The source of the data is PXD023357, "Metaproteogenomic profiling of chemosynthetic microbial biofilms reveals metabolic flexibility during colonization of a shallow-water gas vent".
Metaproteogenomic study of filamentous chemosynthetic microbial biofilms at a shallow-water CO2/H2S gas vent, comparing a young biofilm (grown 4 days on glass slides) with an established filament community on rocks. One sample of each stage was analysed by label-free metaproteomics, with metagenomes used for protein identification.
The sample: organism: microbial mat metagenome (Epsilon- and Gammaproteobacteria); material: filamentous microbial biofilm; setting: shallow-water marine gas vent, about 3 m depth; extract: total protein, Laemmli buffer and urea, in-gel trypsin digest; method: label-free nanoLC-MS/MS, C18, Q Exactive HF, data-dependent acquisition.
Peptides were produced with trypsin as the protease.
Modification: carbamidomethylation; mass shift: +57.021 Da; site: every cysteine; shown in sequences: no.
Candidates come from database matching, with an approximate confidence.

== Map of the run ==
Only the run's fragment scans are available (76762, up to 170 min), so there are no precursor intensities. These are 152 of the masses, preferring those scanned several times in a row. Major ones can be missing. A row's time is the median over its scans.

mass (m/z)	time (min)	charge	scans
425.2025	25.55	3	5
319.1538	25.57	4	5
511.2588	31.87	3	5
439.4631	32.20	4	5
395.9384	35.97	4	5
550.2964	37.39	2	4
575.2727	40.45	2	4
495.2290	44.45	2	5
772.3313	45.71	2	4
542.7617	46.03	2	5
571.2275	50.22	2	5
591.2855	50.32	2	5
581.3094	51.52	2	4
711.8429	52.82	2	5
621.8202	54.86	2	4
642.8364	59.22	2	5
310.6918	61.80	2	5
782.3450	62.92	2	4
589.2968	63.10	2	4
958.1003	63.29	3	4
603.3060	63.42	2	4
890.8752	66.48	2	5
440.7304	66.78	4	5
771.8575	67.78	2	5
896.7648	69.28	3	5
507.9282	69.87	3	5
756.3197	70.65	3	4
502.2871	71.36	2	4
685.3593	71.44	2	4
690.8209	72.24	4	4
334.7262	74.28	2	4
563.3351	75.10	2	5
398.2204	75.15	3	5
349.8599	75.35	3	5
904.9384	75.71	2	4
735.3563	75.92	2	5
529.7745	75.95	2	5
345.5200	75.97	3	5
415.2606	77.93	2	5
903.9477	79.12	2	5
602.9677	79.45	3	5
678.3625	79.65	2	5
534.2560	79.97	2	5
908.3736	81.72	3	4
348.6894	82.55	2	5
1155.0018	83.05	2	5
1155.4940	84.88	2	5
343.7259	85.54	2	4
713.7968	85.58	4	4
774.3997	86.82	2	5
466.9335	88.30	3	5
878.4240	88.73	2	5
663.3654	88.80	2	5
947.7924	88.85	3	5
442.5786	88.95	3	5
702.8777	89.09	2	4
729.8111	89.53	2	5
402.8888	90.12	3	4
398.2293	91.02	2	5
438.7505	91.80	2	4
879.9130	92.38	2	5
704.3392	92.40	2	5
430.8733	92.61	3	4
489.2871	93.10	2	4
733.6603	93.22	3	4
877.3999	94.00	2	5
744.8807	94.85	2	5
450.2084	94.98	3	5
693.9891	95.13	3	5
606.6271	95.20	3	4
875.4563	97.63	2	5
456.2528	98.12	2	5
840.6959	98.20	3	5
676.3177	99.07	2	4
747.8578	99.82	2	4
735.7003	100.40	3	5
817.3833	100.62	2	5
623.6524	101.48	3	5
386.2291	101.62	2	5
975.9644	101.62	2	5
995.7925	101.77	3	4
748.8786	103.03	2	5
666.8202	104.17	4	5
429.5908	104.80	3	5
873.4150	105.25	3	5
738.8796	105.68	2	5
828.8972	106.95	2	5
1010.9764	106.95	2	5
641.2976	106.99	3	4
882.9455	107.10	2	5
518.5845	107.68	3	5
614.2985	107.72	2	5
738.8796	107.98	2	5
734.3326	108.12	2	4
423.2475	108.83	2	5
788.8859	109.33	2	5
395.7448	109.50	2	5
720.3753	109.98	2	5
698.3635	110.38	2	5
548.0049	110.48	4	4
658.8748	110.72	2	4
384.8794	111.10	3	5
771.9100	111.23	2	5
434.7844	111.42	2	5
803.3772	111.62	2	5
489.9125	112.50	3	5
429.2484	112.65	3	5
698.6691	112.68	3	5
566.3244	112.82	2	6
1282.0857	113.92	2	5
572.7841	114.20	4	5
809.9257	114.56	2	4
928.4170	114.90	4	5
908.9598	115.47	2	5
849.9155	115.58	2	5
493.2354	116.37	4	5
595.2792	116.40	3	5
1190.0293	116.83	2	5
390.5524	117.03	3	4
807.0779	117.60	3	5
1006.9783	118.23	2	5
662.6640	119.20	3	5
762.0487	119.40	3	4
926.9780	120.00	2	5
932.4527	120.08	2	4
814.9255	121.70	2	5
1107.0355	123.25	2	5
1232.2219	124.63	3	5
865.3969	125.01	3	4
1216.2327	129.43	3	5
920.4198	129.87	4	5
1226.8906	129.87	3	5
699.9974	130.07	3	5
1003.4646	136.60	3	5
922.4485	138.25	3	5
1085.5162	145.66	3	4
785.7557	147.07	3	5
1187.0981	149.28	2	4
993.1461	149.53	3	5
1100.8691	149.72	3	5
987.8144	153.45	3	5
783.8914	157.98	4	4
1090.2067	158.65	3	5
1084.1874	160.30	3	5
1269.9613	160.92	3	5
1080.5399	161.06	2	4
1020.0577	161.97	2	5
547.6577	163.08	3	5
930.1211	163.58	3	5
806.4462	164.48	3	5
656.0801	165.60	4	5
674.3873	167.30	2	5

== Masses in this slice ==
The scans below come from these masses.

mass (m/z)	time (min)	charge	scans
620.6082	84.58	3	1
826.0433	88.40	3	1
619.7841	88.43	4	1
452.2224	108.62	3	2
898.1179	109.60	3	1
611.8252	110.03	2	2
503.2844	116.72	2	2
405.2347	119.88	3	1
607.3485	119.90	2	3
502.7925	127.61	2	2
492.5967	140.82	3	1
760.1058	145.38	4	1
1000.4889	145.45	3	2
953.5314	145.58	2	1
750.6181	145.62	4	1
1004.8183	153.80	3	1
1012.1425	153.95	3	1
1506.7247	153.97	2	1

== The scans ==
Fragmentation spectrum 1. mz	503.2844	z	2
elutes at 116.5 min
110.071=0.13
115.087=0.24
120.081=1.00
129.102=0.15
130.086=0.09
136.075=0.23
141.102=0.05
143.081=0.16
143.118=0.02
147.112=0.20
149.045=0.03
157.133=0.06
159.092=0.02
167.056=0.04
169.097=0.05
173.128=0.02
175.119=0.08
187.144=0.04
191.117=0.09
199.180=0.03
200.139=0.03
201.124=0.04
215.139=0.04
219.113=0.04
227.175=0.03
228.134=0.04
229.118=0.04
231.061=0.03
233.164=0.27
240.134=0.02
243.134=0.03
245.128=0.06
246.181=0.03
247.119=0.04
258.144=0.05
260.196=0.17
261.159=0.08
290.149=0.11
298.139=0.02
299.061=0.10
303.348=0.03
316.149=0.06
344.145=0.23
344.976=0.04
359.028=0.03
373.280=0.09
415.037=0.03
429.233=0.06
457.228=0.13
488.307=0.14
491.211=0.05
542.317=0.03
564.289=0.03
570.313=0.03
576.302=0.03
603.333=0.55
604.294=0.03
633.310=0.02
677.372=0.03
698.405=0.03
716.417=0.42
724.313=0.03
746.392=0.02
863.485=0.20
ID: AAFLN(deam)DIIK - 99%
Peaks accounted for:
ion	m/z
y1	147.112
y2	260.196
y3	373.280
y4	488.307
y5	603.333
y6	716.417
y7	863.485
b2	143.081
b3	290.149
y1-H2O	129.102
y1-NH3	130.086
y6-H2O	698.405
a2	115.087
internal AF-CO	191.117
internal II-CO	199.180
internal LN(deam)-CO	201.124
internal AF	219.113
internal II	227.175
internal LN(deam)	229.118
internal N(deam)D	231.061
internal FL-CO	233.164
internal FL	261.159
internal LN(deam)D	344.145
internal LN(deam)DI	457.228
internal FLN(deam)D	491.211
immonium F	120.081

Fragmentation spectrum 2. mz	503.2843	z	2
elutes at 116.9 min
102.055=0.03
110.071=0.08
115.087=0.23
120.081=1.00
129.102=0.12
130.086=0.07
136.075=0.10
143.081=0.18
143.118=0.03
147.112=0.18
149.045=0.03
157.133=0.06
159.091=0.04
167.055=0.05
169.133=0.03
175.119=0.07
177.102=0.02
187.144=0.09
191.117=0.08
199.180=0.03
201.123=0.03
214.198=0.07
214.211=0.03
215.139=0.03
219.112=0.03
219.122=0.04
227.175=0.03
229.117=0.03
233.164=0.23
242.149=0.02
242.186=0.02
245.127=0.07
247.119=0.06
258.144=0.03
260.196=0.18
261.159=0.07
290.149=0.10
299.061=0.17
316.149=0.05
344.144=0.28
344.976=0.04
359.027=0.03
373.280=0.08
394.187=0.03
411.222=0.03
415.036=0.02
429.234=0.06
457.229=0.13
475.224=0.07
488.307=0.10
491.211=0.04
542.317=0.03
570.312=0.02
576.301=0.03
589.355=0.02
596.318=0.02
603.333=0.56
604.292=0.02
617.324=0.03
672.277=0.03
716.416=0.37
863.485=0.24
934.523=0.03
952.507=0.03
The same precursor as scan 1 and at about the same time. The peaks in common include scan 1's b3, y1, y2, y3, y4, y5, y6 and y7.
ID: AAFLN(deam)DIIK - 99%
Peaks accounted for:
ion	m/z
y1	147.112
y2	260.196
y3	373.280
y4	488.307
y5	603.333
y6	716.416
y7	863.485
y8	934.523
b2	143.081
b3	290.149
y1-H2O	129.102
y1-NH3	130.086
y2-H2O	242.186
a2	115.087
internal AF-CO	191.117
internal II-CO	199.180
internal LN(deam)-CO	201.123
internal AF	219.112
internal II	227.175
internal LN(deam)	229.117
internal FL-CO	233.164
internal FL	261.159
internal LN(deam)D	344.144
internal LN(deam)DI	457.229
internal FLN(deam)D	491.211
immonium F	120.081

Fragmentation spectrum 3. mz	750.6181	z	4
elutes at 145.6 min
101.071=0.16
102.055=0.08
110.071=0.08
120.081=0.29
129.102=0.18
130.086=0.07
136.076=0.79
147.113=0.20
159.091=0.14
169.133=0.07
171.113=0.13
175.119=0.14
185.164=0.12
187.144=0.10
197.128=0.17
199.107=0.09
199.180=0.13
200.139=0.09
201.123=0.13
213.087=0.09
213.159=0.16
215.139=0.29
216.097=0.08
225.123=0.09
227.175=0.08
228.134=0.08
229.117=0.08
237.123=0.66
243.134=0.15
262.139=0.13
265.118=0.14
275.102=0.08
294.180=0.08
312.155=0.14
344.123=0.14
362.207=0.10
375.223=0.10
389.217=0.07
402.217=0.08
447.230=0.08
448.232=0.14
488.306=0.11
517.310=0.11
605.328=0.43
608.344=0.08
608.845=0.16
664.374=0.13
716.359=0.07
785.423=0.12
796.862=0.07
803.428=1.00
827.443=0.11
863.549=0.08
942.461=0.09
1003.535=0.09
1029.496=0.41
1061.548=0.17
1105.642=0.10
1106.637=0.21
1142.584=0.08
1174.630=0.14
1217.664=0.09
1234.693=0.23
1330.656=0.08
ID: ELGPTFIHAYTSCNIEYSIPTPDVFK - 90%
Peaks accounted for:
ion	m/z
y1	147.113
y2	294.180
y3++	197.128
y5	605.328
y7	803.428
y7++	402.217
y9	1003.535
b2	243.134
b8++	448.232
y1-H2O	129.102
y1-NH3	130.086
y7-H2O	785.423
b2-H2O	225.123
a1	102.055
a2	215.139
internal LG	171.113
internal PT	199.107
internal NI-CO	200.139
internal SI	201.123
internal PD	213.087
internal NI	228.134
internal YT-CO	237.123
internal YT	265.118
internal PDV	312.155
internal TFI	362.207
immonium H	110.071
immonium F	120.081
immonium Y	136.076

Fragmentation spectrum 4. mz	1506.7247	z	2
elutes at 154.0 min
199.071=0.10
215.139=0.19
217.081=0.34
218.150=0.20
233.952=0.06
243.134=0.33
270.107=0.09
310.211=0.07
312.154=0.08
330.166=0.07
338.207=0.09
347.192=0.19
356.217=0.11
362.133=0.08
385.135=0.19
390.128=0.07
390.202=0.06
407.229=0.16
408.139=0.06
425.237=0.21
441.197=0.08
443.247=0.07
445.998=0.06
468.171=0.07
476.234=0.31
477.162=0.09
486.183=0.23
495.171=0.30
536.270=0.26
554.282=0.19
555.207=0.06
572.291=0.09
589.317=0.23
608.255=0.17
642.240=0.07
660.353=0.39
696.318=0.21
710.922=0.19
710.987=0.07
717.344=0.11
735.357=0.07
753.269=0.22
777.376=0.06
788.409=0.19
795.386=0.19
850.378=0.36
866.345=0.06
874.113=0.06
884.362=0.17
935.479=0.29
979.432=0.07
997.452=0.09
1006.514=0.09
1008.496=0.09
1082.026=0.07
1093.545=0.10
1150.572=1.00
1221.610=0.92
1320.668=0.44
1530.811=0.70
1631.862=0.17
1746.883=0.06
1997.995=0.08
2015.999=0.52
ID: ELLSEYDFPGDDTPIVAGSAFQALEEAK - 99%
Peaks accounted for:
ion	m/z
y2	218.150
y3	347.192
y4	476.234
y5	589.317
y6	660.353
y7	788.409
y8	935.479
y9	1006.514
y10	1093.545
y11	1150.572
y12	1221.610
y13	1320.668
y15	1530.811
y16	1631.862
y17	1746.883
y20	2015.999
y20++	1008.496
y21++	1082.026
b2	243.134
b3	356.217
b4	443.247
b5	572.291
b6	735.357
b7	850.378
b8	997.452
y3-NH3	330.166
y20-H2O	1997.995
b3-H2O	338.207
b4-H2O	425.237
b5-H2O	554.282
b6-H2O	717.344
b8-H2O	979.432
a2	215.139
internal SE-H2O	199.071
internal SE	217.081
internal PGD	270.107
internal PIV	310.211
internal PGDD	385.135
internal EYD-H2O	390.128
internal EYD	408.139
internal PGDDT	486.183
internal SEYD	495.171
internal EYDF	555.207

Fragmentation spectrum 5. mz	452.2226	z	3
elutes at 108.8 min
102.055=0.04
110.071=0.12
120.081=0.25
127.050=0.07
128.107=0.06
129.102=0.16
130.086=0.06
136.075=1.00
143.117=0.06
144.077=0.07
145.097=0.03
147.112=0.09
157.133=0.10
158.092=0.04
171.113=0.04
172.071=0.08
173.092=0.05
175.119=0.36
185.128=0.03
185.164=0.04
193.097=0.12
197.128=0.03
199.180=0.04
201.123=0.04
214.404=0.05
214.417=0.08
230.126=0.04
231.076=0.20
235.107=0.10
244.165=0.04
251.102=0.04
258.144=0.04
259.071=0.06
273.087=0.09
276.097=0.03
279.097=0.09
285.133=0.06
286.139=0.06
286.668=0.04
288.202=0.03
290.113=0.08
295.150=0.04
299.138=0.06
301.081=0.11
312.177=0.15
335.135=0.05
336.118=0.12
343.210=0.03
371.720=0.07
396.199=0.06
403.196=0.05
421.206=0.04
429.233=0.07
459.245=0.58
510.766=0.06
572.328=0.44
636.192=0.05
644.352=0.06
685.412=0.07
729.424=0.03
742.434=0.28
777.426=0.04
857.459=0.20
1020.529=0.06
ID: NGYYDGLIFHR - 98%
Peaks accounted for:
ion	m/z
y1	175.119
y2	312.177
y3	459.245
y3++	230.126
y4	572.328
y4++	286.668
y5	685.412
y5++	343.210
y6	742.434
y6++	371.720
y7	857.459
y7++	429.233
y8	1020.529
y8++	510.766
b2	172.071
b3	335.135
y1-NH3	158.092
y2-NH3	295.150
a2	144.077
internal GL-CO	143.117
internal GL	171.113
internal YD-CO	251.102
internal YD	279.097
internal FH	285.133
internal DGL	286.139
internal YDG	336.118
immonium H	110.071
immonium F	120.081
immonium Y	136.075

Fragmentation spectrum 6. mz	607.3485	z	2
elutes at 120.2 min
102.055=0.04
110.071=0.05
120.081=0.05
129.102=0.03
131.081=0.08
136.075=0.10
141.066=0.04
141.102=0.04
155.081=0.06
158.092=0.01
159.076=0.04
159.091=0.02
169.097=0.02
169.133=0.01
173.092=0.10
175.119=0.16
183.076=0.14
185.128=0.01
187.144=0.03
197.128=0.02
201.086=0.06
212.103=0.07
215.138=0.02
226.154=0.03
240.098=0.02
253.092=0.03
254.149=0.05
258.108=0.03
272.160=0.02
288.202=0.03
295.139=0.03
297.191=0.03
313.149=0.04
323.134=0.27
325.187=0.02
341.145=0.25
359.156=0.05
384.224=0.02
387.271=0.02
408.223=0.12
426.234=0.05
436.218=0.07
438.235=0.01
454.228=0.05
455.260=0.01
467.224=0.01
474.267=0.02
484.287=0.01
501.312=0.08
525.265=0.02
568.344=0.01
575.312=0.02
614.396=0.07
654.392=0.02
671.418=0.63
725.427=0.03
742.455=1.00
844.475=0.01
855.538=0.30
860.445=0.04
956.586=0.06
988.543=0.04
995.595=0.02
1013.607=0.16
ID: EAGTIAGLNVLR - 99%
Peaks accounted for:
ion	m/z
y1	175.119
y2	288.202
y3	387.271
y4	501.312
y5	614.396
y6	671.418
y7	742.455
y8	855.538
y9	956.586
y10	1013.607
b2	201.086
b3	258.108
b4	359.156
y1-NH3	158.092
y4-NH3	484.287
y6-NH3	654.392
y7-NH3	725.427
y10-H2O	995.595
b2-H2O	183.076
b3-H2O	240.098
b4-H2O	341.145
b5-H2O	454.228
b6-H2O	525.265
a1	102.055
a2	173.092
internal GT-CO	131.081
internal GT-H2O	141.066
internal GT	159.076
internal IA	185.128
internal TI-CO	187.144
internal TI-H2O	197.128
internal TI	215.138
internal GTI-H2O	254.149
internal GTI	272.160
internal GLNV	384.224

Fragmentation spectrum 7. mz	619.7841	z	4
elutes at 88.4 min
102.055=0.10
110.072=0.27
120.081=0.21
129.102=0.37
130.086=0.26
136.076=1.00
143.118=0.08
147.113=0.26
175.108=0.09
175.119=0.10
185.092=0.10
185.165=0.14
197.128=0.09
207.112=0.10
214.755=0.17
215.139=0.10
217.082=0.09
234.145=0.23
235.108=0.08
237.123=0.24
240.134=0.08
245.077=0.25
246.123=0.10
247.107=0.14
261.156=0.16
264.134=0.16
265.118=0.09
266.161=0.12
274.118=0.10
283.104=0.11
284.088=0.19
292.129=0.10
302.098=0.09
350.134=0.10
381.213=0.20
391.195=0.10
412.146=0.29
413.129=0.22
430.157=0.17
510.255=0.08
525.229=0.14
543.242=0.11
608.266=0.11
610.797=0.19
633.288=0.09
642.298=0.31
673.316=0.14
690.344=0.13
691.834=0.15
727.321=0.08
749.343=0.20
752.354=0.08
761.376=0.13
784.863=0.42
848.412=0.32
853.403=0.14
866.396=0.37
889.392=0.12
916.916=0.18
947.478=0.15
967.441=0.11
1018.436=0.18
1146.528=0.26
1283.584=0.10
ID: none found

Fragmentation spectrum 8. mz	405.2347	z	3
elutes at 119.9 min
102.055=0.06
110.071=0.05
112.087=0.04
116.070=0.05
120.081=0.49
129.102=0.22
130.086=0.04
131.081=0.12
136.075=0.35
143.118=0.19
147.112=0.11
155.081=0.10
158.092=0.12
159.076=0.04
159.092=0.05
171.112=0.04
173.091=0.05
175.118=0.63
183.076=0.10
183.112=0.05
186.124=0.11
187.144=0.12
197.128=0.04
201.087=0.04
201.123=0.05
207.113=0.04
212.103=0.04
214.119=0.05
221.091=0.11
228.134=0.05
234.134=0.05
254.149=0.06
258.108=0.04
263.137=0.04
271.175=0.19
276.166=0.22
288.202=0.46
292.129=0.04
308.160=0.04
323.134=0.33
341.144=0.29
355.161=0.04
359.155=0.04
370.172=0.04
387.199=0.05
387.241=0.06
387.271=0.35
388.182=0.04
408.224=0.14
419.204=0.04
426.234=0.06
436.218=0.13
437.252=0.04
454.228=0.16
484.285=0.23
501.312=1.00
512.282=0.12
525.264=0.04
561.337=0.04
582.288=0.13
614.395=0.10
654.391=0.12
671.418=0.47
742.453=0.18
Same neutral mass as scan 6, at another charge and at about the same time. The peaks in common include scan 6's b4, y1, y2, y3, y4, y5, y6 and y7.
ID: EAGTIAGLNVLR - 99%
Peaks accounted for:
ion	m/z
y1	175.118
y2	288.202
y3	387.271
y4	501.312
y5	614.395
y6	671.418
y7	742.453
b2	201.087
b3	258.108
b4	359.155
y1-NH3	158.092
y2-NH3	271.175
y4-NH3	484.285
y6-NH3	654.391
b2-H2O	183.076
b4-H2O	341.144
b5-H2O	454.228
b6-H2O	525.264
b7-H2O	582.288
a1	102.055
a2	173.091
internal GT-CO	131.081
internal GL-CO	143.118
internal GT	159.076
internal GL	171.112
internal NV-CO	186.124
internal NV	214.119
internal LN	228.134
immonium R-NH3	112.087

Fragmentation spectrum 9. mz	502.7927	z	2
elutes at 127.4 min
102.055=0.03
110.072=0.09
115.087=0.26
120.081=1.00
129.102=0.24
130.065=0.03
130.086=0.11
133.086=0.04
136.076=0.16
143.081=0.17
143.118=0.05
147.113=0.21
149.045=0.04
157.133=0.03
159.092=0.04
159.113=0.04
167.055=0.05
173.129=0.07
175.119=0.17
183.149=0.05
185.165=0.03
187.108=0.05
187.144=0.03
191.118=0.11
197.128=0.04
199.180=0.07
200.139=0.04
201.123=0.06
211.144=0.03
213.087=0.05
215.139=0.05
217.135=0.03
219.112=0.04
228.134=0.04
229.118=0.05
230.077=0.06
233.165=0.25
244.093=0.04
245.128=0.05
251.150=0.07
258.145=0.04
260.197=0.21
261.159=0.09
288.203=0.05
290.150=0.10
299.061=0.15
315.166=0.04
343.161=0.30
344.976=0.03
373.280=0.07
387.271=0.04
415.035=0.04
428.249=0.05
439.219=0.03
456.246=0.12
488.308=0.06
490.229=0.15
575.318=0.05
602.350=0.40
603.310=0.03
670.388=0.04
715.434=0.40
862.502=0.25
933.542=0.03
Against scan 2, the neutral mass is about 0.98 Da lighter. Recurring here: scan 2's b2, b3, y1, y2, y3 and y4. Moved by the same mass: scan 2's y5 to 602.350, y6 to 715.434, y7 to 862.502, y8 to 933.542.
ID: AAFLNDIIK - 99%
Peaks accounted for:
ion	m/z
y1	147.113
y2	260.197
y3	373.280
y4	488.308
y5	602.350
y6	715.434
y7	862.502
y8	933.542
b2	143.081
b3	290.150
y1-H2O	129.102
y1-NH3	130.086
a2	115.087
internal AF-CO	191.118
internal LN-CO	200.139
internal DI-CO	201.123
internal AF	219.112
internal LN	228.134
internal DI	229.118
internal ND	230.077
internal FL-CO	233.165
internal FL	261.159
internal LND	343.161
internal LNDI	456.246
internal FLND	490.229
immonium F	120.081

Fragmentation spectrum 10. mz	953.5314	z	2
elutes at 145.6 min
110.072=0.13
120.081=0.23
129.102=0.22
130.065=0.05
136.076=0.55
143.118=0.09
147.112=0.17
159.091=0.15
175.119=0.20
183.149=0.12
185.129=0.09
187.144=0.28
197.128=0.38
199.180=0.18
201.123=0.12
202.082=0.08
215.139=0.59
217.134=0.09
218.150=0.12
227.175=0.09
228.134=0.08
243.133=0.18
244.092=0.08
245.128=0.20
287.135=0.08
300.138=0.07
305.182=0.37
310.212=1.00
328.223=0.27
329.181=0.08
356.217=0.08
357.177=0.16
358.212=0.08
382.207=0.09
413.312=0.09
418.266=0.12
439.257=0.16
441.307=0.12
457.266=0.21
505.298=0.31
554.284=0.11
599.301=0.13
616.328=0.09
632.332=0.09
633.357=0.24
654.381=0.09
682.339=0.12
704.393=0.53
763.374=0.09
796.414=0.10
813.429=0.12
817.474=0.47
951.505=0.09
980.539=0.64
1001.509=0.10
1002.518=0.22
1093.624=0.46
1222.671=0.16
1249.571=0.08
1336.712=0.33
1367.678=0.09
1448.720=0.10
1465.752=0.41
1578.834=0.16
ID: ITIIENELYLAQSISAK - 80%; else ITIIENELYLAQSIASK - 20%
More than one sequence is compatible with the scan.
Peaks accounted for (top candidate):
ion	m/z
y1	147.112
y2	218.150
y3	305.182
y4	418.266
y5	505.298
y6	633.357
y7	704.393
y8	817.474
y9	980.539
y10	1093.624
y11	1222.671
y12	1336.712
y13	1465.752
y14	1578.834
b2	215.139
b3	328.223
b4	441.307
b7	813.429
y1-H2O	129.102
y2-NH3	201.123
y6-NH3	616.328
y13-NH3	1448.720
b2-H2O	197.128
b3-H2O	310.212
b7-NH3	796.414
a2	187.144
a4	413.312
internal LA	185.129
internal II-CO	199.180
internal II	227.175
internal IE	243.133
internal EN	244.092
internal AQS	287.135
internal QSI	329.181
internal IIE	356.217
internal IEN	357.177
internal TIIE	457.266
immonium Y	136.076

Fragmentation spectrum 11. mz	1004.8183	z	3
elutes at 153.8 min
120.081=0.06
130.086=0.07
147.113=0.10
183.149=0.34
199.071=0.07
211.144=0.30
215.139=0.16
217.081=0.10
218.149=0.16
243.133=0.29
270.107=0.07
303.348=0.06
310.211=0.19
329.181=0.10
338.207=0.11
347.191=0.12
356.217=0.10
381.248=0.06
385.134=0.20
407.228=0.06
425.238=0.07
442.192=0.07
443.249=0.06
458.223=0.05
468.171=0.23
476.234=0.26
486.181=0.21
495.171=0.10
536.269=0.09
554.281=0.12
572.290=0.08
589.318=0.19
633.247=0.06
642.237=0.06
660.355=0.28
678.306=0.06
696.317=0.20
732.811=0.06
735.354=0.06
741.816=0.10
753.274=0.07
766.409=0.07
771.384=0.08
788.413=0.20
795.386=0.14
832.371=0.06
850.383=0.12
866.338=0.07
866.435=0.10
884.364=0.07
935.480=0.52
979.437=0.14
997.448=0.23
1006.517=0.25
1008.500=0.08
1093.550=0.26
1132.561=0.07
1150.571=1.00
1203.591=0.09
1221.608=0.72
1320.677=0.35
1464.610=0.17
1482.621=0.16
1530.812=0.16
The same neutral mass as scan 4, in a different charge state and at about the same time. Shared peaks include that scan's y8, y9, y10, y11, y12, y13, y15 and y20++.
ID: ELLSEYDFPGDDTPIVAGSAFQALEEAK - 99%
Peaks accounted for:
ion	m/z
y1	147.113
y2	218.149
y3	347.191
y4	476.234
y5	589.318
y6	660.355
y7	788.413
y8	935.480
y9	1006.517
y10	1093.550
y11	1150.571
y12	1221.608
y13	1320.677
y15	1530.812
y20++	1008.500
b2	243.133
b3	356.217
b4	443.249
b5	572.290
b6	735.354
b7	850.383
b8	997.448
b13	1482.621
y1-NH3	130.086
y3-H2O	329.181
y4-H2O	458.223
y7-NH3	771.384
y11-H2O	1132.561
y12-H2O	1203.591
b3-H2O	338.207
b4-H2O	425.238
b5-H2O	554.281
b7-H2O	832.371
b8-H2O	979.437
b13-H2O	1464.610
a2	215.139
internal PI-CO	183.149
internal SE-H2O	199.071
internal PI	211.144
internal SE	217.081
internal PGD	270.107
internal PIV	310.211
internal PIVA	381.248
internal PGDD	385.134
internal PGDDT	486.181
internal SEYD	495.171
immonium F	120.081

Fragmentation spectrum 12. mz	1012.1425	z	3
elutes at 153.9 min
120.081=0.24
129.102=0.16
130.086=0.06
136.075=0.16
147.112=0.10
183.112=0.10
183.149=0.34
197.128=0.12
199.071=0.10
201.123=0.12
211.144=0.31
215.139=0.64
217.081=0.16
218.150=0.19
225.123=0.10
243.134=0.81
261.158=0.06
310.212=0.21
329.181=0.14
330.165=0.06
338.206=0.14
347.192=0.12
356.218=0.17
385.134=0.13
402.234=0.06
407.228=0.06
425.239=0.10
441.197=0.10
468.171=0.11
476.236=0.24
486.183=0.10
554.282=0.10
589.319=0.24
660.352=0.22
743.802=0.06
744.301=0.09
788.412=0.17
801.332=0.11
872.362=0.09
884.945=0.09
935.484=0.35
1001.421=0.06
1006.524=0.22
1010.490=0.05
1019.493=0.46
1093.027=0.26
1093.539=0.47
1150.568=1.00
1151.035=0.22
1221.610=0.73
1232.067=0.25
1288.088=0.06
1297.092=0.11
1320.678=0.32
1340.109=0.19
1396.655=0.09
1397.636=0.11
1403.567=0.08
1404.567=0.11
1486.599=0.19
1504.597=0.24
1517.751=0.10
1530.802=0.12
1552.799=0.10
Compared with scan 4, this peptide measures about 21.97 Da heavier. Recurring here: that scan's y7, y8, y9, y10, y11, y12, y13 and y15. Moved by the same mass, divided by the ion's charge: that scan's y20++ to 1019.493, y21++ to 1093.027.
ID: ELLSEYDFPGDDTPIVAGSAFQALEEAK + a sodium ion in place of a proton (+21.982 Da) (site open) - 90%
Peaks accounted for:
ion	m/z
y1	147.112
y2	218.150
y3	347.192
y4	476.236
y5	589.319
y6	660.352
y7	788.412
y8	935.484
y9	1006.524
y10	1093.539
y11	1150.568
y12	1221.610
y13	1320.678
y15	1530.802
y17++	884.945
y20++	1019.493
y21++	1093.027
y23++	1232.067
y25++	1340.109
y26++	1396.655
b2	243.134
b3	356.218
b12	1403.567
b13	1504.597
y1-H2O	129.102
y1-NH3	130.086
y2-NH3	201.123
y3-H2O	329.181
y3-NH3	330.165
y20-H2O++	1010.490
y24-NH3++	1288.088
b2-H2O	225.123
b3-H2O	338.206
b4-H2O	425.239
b5-H2O	554.282
b13-H2O	1486.599
a2	215.139
internal PI-CO	183.149
internal SE-H2O	199.071
internal PI	211.144
internal SE	217.081
internal PIV	310.212
immonium F	120.081
immonium Y	136.075
b12 13C	1404.567

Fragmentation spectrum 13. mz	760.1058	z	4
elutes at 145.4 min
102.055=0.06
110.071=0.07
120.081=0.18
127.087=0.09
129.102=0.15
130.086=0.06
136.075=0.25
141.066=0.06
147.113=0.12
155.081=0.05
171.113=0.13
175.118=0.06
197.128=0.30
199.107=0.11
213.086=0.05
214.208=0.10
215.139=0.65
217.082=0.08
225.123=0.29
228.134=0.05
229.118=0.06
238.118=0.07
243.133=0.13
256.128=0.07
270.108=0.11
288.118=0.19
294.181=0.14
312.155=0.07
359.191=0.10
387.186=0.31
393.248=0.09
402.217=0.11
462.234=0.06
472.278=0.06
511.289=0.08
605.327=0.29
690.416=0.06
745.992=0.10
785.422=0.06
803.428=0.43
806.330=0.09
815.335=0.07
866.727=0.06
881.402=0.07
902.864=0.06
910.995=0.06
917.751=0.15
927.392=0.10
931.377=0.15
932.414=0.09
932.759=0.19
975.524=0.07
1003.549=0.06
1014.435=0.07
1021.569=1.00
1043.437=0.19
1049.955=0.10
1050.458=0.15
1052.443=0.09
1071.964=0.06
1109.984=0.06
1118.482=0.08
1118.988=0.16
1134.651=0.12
ID: ELGPTFIHAYTSCNIEYSIPTPDVFK + a calcium ion in place of two protons (+37.947 Da) (site open) - 40%; else something else - 60%
Peaks accounted for:
ion	m/z
y1	147.113
y2	294.181
y3	393.248
y3++	197.128
y5	605.327
y7	803.428
y7++	402.217
y9	1003.549
y18++	1071.964
b2	243.133
y1-H2O	129.102
y1-NH3	130.086
y7-H2O	785.422
b2-H2O	225.123
b16-H2O++	927.392
b18-H2O++	1052.443
a1	102.055
a2	215.139
internal GP-CO	127.087
internal GP	155.081
internal LG	171.113
internal PT	199.107
internal PD	213.086
internal NI	228.134
internal GPT-H2O	238.118
internal GPT	256.128
internal PDV	312.155
immonium H	110.071
immonium F	120.081
immonium Y	136.075

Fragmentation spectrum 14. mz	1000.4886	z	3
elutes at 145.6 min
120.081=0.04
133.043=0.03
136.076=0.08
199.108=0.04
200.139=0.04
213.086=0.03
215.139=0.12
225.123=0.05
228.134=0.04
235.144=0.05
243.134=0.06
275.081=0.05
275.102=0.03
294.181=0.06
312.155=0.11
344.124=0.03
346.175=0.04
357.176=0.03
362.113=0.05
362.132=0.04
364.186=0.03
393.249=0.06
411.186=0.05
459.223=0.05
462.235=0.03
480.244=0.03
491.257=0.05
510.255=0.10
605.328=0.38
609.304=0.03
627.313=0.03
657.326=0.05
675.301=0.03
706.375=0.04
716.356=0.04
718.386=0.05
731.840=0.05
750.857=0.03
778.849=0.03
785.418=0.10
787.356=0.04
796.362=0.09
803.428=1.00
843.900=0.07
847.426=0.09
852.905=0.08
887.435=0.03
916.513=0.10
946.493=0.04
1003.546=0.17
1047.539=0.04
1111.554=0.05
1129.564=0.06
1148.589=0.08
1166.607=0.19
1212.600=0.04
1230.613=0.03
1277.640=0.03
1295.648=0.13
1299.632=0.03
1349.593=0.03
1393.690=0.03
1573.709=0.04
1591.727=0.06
The same neutral mass as scan 3, in a different charge state and at about the same time. The peaks in common include that scan's b2, y2, y5, y7 and y9.
ID: ELGPTFIHAYTSCNIEYSIPTPDVFK - 99%
Peaks accounted for:
ion	m/z
y2	294.181
y3	393.249
y5	605.328
y6	706.375
y7	803.428
y8	916.513
y9	1003.546
y10	1166.607
y11	1295.648
b2	243.134
b10	1129.564
b11	1230.613
b14	1591.727
b14++	796.362
b15++	852.905
y7-H2O	785.418
y10-H2O	1148.589
y11-H2O	1277.640
b2-H2O	225.123
b5-H2O	480.244
b6-H2O	627.313
b10-H2O	1111.554
b11-H2O	1212.600
b12-H2O	1299.632
b14-H2O	1573.709
b14-H2O++	787.356
b15-H2O++	843.900
a2	215.139
internal PT	199.108
internal NI-CO	200.139
internal PD	213.086
internal NI	228.134
internal CN	275.081
internal PDV	312.155
internal PTF	346.175
internal NIE	357.176
internal SCN	362.113
internal YSI	364.186
internal PTPD	411.186
internal PDVF	459.223
internal PTPDV	510.255
internal PTPDVF	657.326
immonium F	120.081
immonium C(cam)	133.043
immonium Y	136.076

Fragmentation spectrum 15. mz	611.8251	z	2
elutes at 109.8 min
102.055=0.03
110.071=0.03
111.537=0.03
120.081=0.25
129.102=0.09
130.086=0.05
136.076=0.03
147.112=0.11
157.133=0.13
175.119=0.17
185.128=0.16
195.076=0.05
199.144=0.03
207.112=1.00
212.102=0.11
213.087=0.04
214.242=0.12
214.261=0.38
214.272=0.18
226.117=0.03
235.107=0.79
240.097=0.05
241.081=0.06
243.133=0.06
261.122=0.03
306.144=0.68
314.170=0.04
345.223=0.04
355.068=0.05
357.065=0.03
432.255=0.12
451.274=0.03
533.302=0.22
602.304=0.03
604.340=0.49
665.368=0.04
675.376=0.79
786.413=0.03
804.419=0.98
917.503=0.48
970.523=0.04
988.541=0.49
ID: SFAIEAATSGIR - 99%
Peaks accounted for:
ion	m/z
y1	175.119
y3	345.223
y4	432.255
y5	533.302
y6	604.340
y7	675.376
y8	804.419
y9	917.503
y10	988.541
b2	235.107
b3	306.144
y8-H2O	786.413
y10-H2O	970.523
a2	207.112
internal AI-CO	157.133
internal AI	185.128
internal IE	243.133
internal AIE	314.170
immonium E	102.055
immonium F	120.081

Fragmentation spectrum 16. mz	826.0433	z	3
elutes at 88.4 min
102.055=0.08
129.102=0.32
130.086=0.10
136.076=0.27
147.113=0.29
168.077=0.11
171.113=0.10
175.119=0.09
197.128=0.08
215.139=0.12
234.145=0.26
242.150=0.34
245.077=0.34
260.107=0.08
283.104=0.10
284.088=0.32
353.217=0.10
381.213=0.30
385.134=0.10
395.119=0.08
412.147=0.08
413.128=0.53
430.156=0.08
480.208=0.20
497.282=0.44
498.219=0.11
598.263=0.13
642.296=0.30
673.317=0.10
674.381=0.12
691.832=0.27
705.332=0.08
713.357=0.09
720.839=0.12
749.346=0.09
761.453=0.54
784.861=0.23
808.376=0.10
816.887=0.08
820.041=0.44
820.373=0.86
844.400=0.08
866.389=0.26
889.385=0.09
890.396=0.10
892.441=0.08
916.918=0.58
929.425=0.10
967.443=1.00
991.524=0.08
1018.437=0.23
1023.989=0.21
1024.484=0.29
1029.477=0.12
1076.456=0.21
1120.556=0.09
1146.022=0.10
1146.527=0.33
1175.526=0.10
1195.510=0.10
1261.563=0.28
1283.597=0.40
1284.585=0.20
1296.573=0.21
ID: no reliable match

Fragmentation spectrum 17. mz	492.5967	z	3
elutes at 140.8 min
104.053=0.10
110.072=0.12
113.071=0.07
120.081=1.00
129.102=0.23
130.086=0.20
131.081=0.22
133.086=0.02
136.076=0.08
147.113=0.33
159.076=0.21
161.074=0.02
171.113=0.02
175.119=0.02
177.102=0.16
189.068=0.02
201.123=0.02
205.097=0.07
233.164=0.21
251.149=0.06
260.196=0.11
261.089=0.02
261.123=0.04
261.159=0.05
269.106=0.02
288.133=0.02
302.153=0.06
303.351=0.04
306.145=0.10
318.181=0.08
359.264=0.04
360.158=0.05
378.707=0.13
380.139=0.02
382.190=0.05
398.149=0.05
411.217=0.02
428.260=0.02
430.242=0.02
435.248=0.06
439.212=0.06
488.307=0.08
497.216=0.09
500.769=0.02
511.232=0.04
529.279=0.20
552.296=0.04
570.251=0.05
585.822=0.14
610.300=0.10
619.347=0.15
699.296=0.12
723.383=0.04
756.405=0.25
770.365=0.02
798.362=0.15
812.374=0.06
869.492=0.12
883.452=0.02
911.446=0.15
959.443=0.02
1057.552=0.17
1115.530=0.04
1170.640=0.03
ID: TGFLGMLHMEVIK - 99%
Peaks accounted for:
ion	m/z
y1	147.113
y2	260.196
y3	359.264
y4	488.307
y5	619.347
y6	756.405
y6++	378.707
y7	869.492
y7++	435.248
y8++	500.769
y9	1057.552
y9++	529.279
y10	1170.640
y10++	585.822
b2	159.076
b3	306.145
y1-H2O	129.102
y1-NH3	130.086
b3-H2O	288.133
a2	131.081
internal GM-CO	161.074
internal LG	171.113
internal GF-CO	177.102
internal GM	189.068
internal GF	205.097
internal FL-CO	233.164
internal LH	251.149
internal ME	261.089
internal FL	261.159
internal HM	269.106
internal LGM	302.153
internal GFL	318.181
internal MEV	360.158
internal HME-H2O	380.139
internal MLH	382.190
internal HME	398.149
internal GMLH	439.212
internal HMEV	497.216
internal LHME	511.232
immonium M	104.053
immonium H	110.072
immonium F	120.081

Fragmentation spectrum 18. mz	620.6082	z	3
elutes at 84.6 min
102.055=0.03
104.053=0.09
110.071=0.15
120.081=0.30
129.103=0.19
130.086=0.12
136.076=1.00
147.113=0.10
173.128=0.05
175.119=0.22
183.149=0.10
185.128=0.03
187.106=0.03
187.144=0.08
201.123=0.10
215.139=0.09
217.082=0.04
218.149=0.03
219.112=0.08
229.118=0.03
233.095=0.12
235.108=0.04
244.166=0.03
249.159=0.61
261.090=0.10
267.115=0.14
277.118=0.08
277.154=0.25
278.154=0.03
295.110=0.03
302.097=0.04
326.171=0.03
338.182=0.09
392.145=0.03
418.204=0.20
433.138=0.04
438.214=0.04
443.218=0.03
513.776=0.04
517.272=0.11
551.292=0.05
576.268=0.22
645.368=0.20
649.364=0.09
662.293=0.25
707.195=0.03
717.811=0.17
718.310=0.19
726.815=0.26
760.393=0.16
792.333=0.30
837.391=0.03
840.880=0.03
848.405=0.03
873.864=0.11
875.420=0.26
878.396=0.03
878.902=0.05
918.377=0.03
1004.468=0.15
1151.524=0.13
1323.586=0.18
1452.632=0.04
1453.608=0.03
ID: LYMEGDFEDDKVNER - 99%
Peaks accounted for:
ion	m/z
y1	175.119
y3	418.204
y4	517.272
y5	645.368
y6	760.393
y7	875.420
y7++	438.214
y8	1004.468
y9	1151.524
y9++	576.268
y11	1323.586
y11++	662.293
y12	1452.632
y12++	726.815
y13++	792.333
y14++	873.864
b2	277.154
y12-H2O++	717.811
a2	249.159
internal ME-CO	233.095
internal ME	261.090
internal YM-CO	267.115
internal FE	277.118
internal YM	295.110
internal EGD	302.097
internal DFE	392.145
internal MEGD	433.138
immonium E	102.055
immonium M	104.053
immonium F	120.081
immonium Y	136.076
y12-H2O++ 13C	718.310

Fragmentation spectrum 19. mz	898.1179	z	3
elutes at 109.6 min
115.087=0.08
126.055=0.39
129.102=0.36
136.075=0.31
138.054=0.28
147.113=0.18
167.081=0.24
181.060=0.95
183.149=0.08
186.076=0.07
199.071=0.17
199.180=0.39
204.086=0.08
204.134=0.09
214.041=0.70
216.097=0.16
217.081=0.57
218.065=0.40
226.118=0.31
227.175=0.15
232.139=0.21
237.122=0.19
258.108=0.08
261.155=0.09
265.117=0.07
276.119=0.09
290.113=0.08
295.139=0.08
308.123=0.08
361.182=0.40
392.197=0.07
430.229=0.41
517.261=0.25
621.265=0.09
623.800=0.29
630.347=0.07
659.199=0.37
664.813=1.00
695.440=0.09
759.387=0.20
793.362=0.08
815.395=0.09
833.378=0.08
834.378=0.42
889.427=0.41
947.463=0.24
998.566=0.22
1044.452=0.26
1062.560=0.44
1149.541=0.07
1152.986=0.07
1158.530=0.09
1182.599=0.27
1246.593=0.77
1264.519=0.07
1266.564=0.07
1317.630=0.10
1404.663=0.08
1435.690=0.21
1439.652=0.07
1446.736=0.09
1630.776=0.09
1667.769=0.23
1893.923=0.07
ID: KITIGPVGYMPQ(deam)SAPSM(ox)GVELSPEGK via the M+2 peak - 65%; else KITIGPVGYMPQSAPSM(ox)GVELSPEGK via the M+3 peak - 25%
Either deamidation, or the instrument picked a heavier isotope.
Peaks accounted for (top candidate):
ion	m/z
y1	147.113
y2	204.134
y4	430.229
y5	517.261
y6	630.347
y7	759.387
y11	1149.541
y12	1246.593
y12++	623.800
y13	1317.630
y14	1404.663
y16	1630.776
y1-H2O	129.102
y12-CH4SO	1182.599
immonium Y	136.075

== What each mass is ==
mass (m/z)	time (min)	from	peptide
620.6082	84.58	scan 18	LYMEGDFEDDKVNER
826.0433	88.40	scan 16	not assigned
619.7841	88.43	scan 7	not assigned
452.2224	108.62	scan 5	NGYYDGLIFHR
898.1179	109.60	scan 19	KITIGPVGYMPQ(deam)SAPSM(ox)GVELSPEGK via the M+2 peak (uncertain)
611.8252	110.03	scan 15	SFAIEAATSGIR
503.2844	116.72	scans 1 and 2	AAFLN(deam)DIIK
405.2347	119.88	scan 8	EAGTIAGLNVLR
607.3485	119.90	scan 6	EAGTIAGLNVLR
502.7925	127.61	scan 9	AAFLNDIIK
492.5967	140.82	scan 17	TGFLGMLHMEVIK
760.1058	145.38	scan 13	ELGPTFIHAYTSCNIEYSIPTPDVFK and a calcium ion in place of two protons (+37.947 Da), position not fixed by the fragments (only a guess)
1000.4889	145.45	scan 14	ELGPTFIHAYTSCNIEYSIPTPDVFK
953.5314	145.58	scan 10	ITIIENELYLAQSISAK (uncertain)
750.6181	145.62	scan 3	ELGPTFIHAYTSCNIEYSIPTPDVFK
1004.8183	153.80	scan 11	ELLSEYDFPGDDTPIVAGSAFQALEEAK
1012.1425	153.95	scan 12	ELLSEYDFPGDDTPIVAGSAFQALEEAK plus a sodium ion in place of a proton (+21.982 Da), site not determined
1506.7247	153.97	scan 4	ELLSEYDFPGDDTPIVAGSAFQALEEAK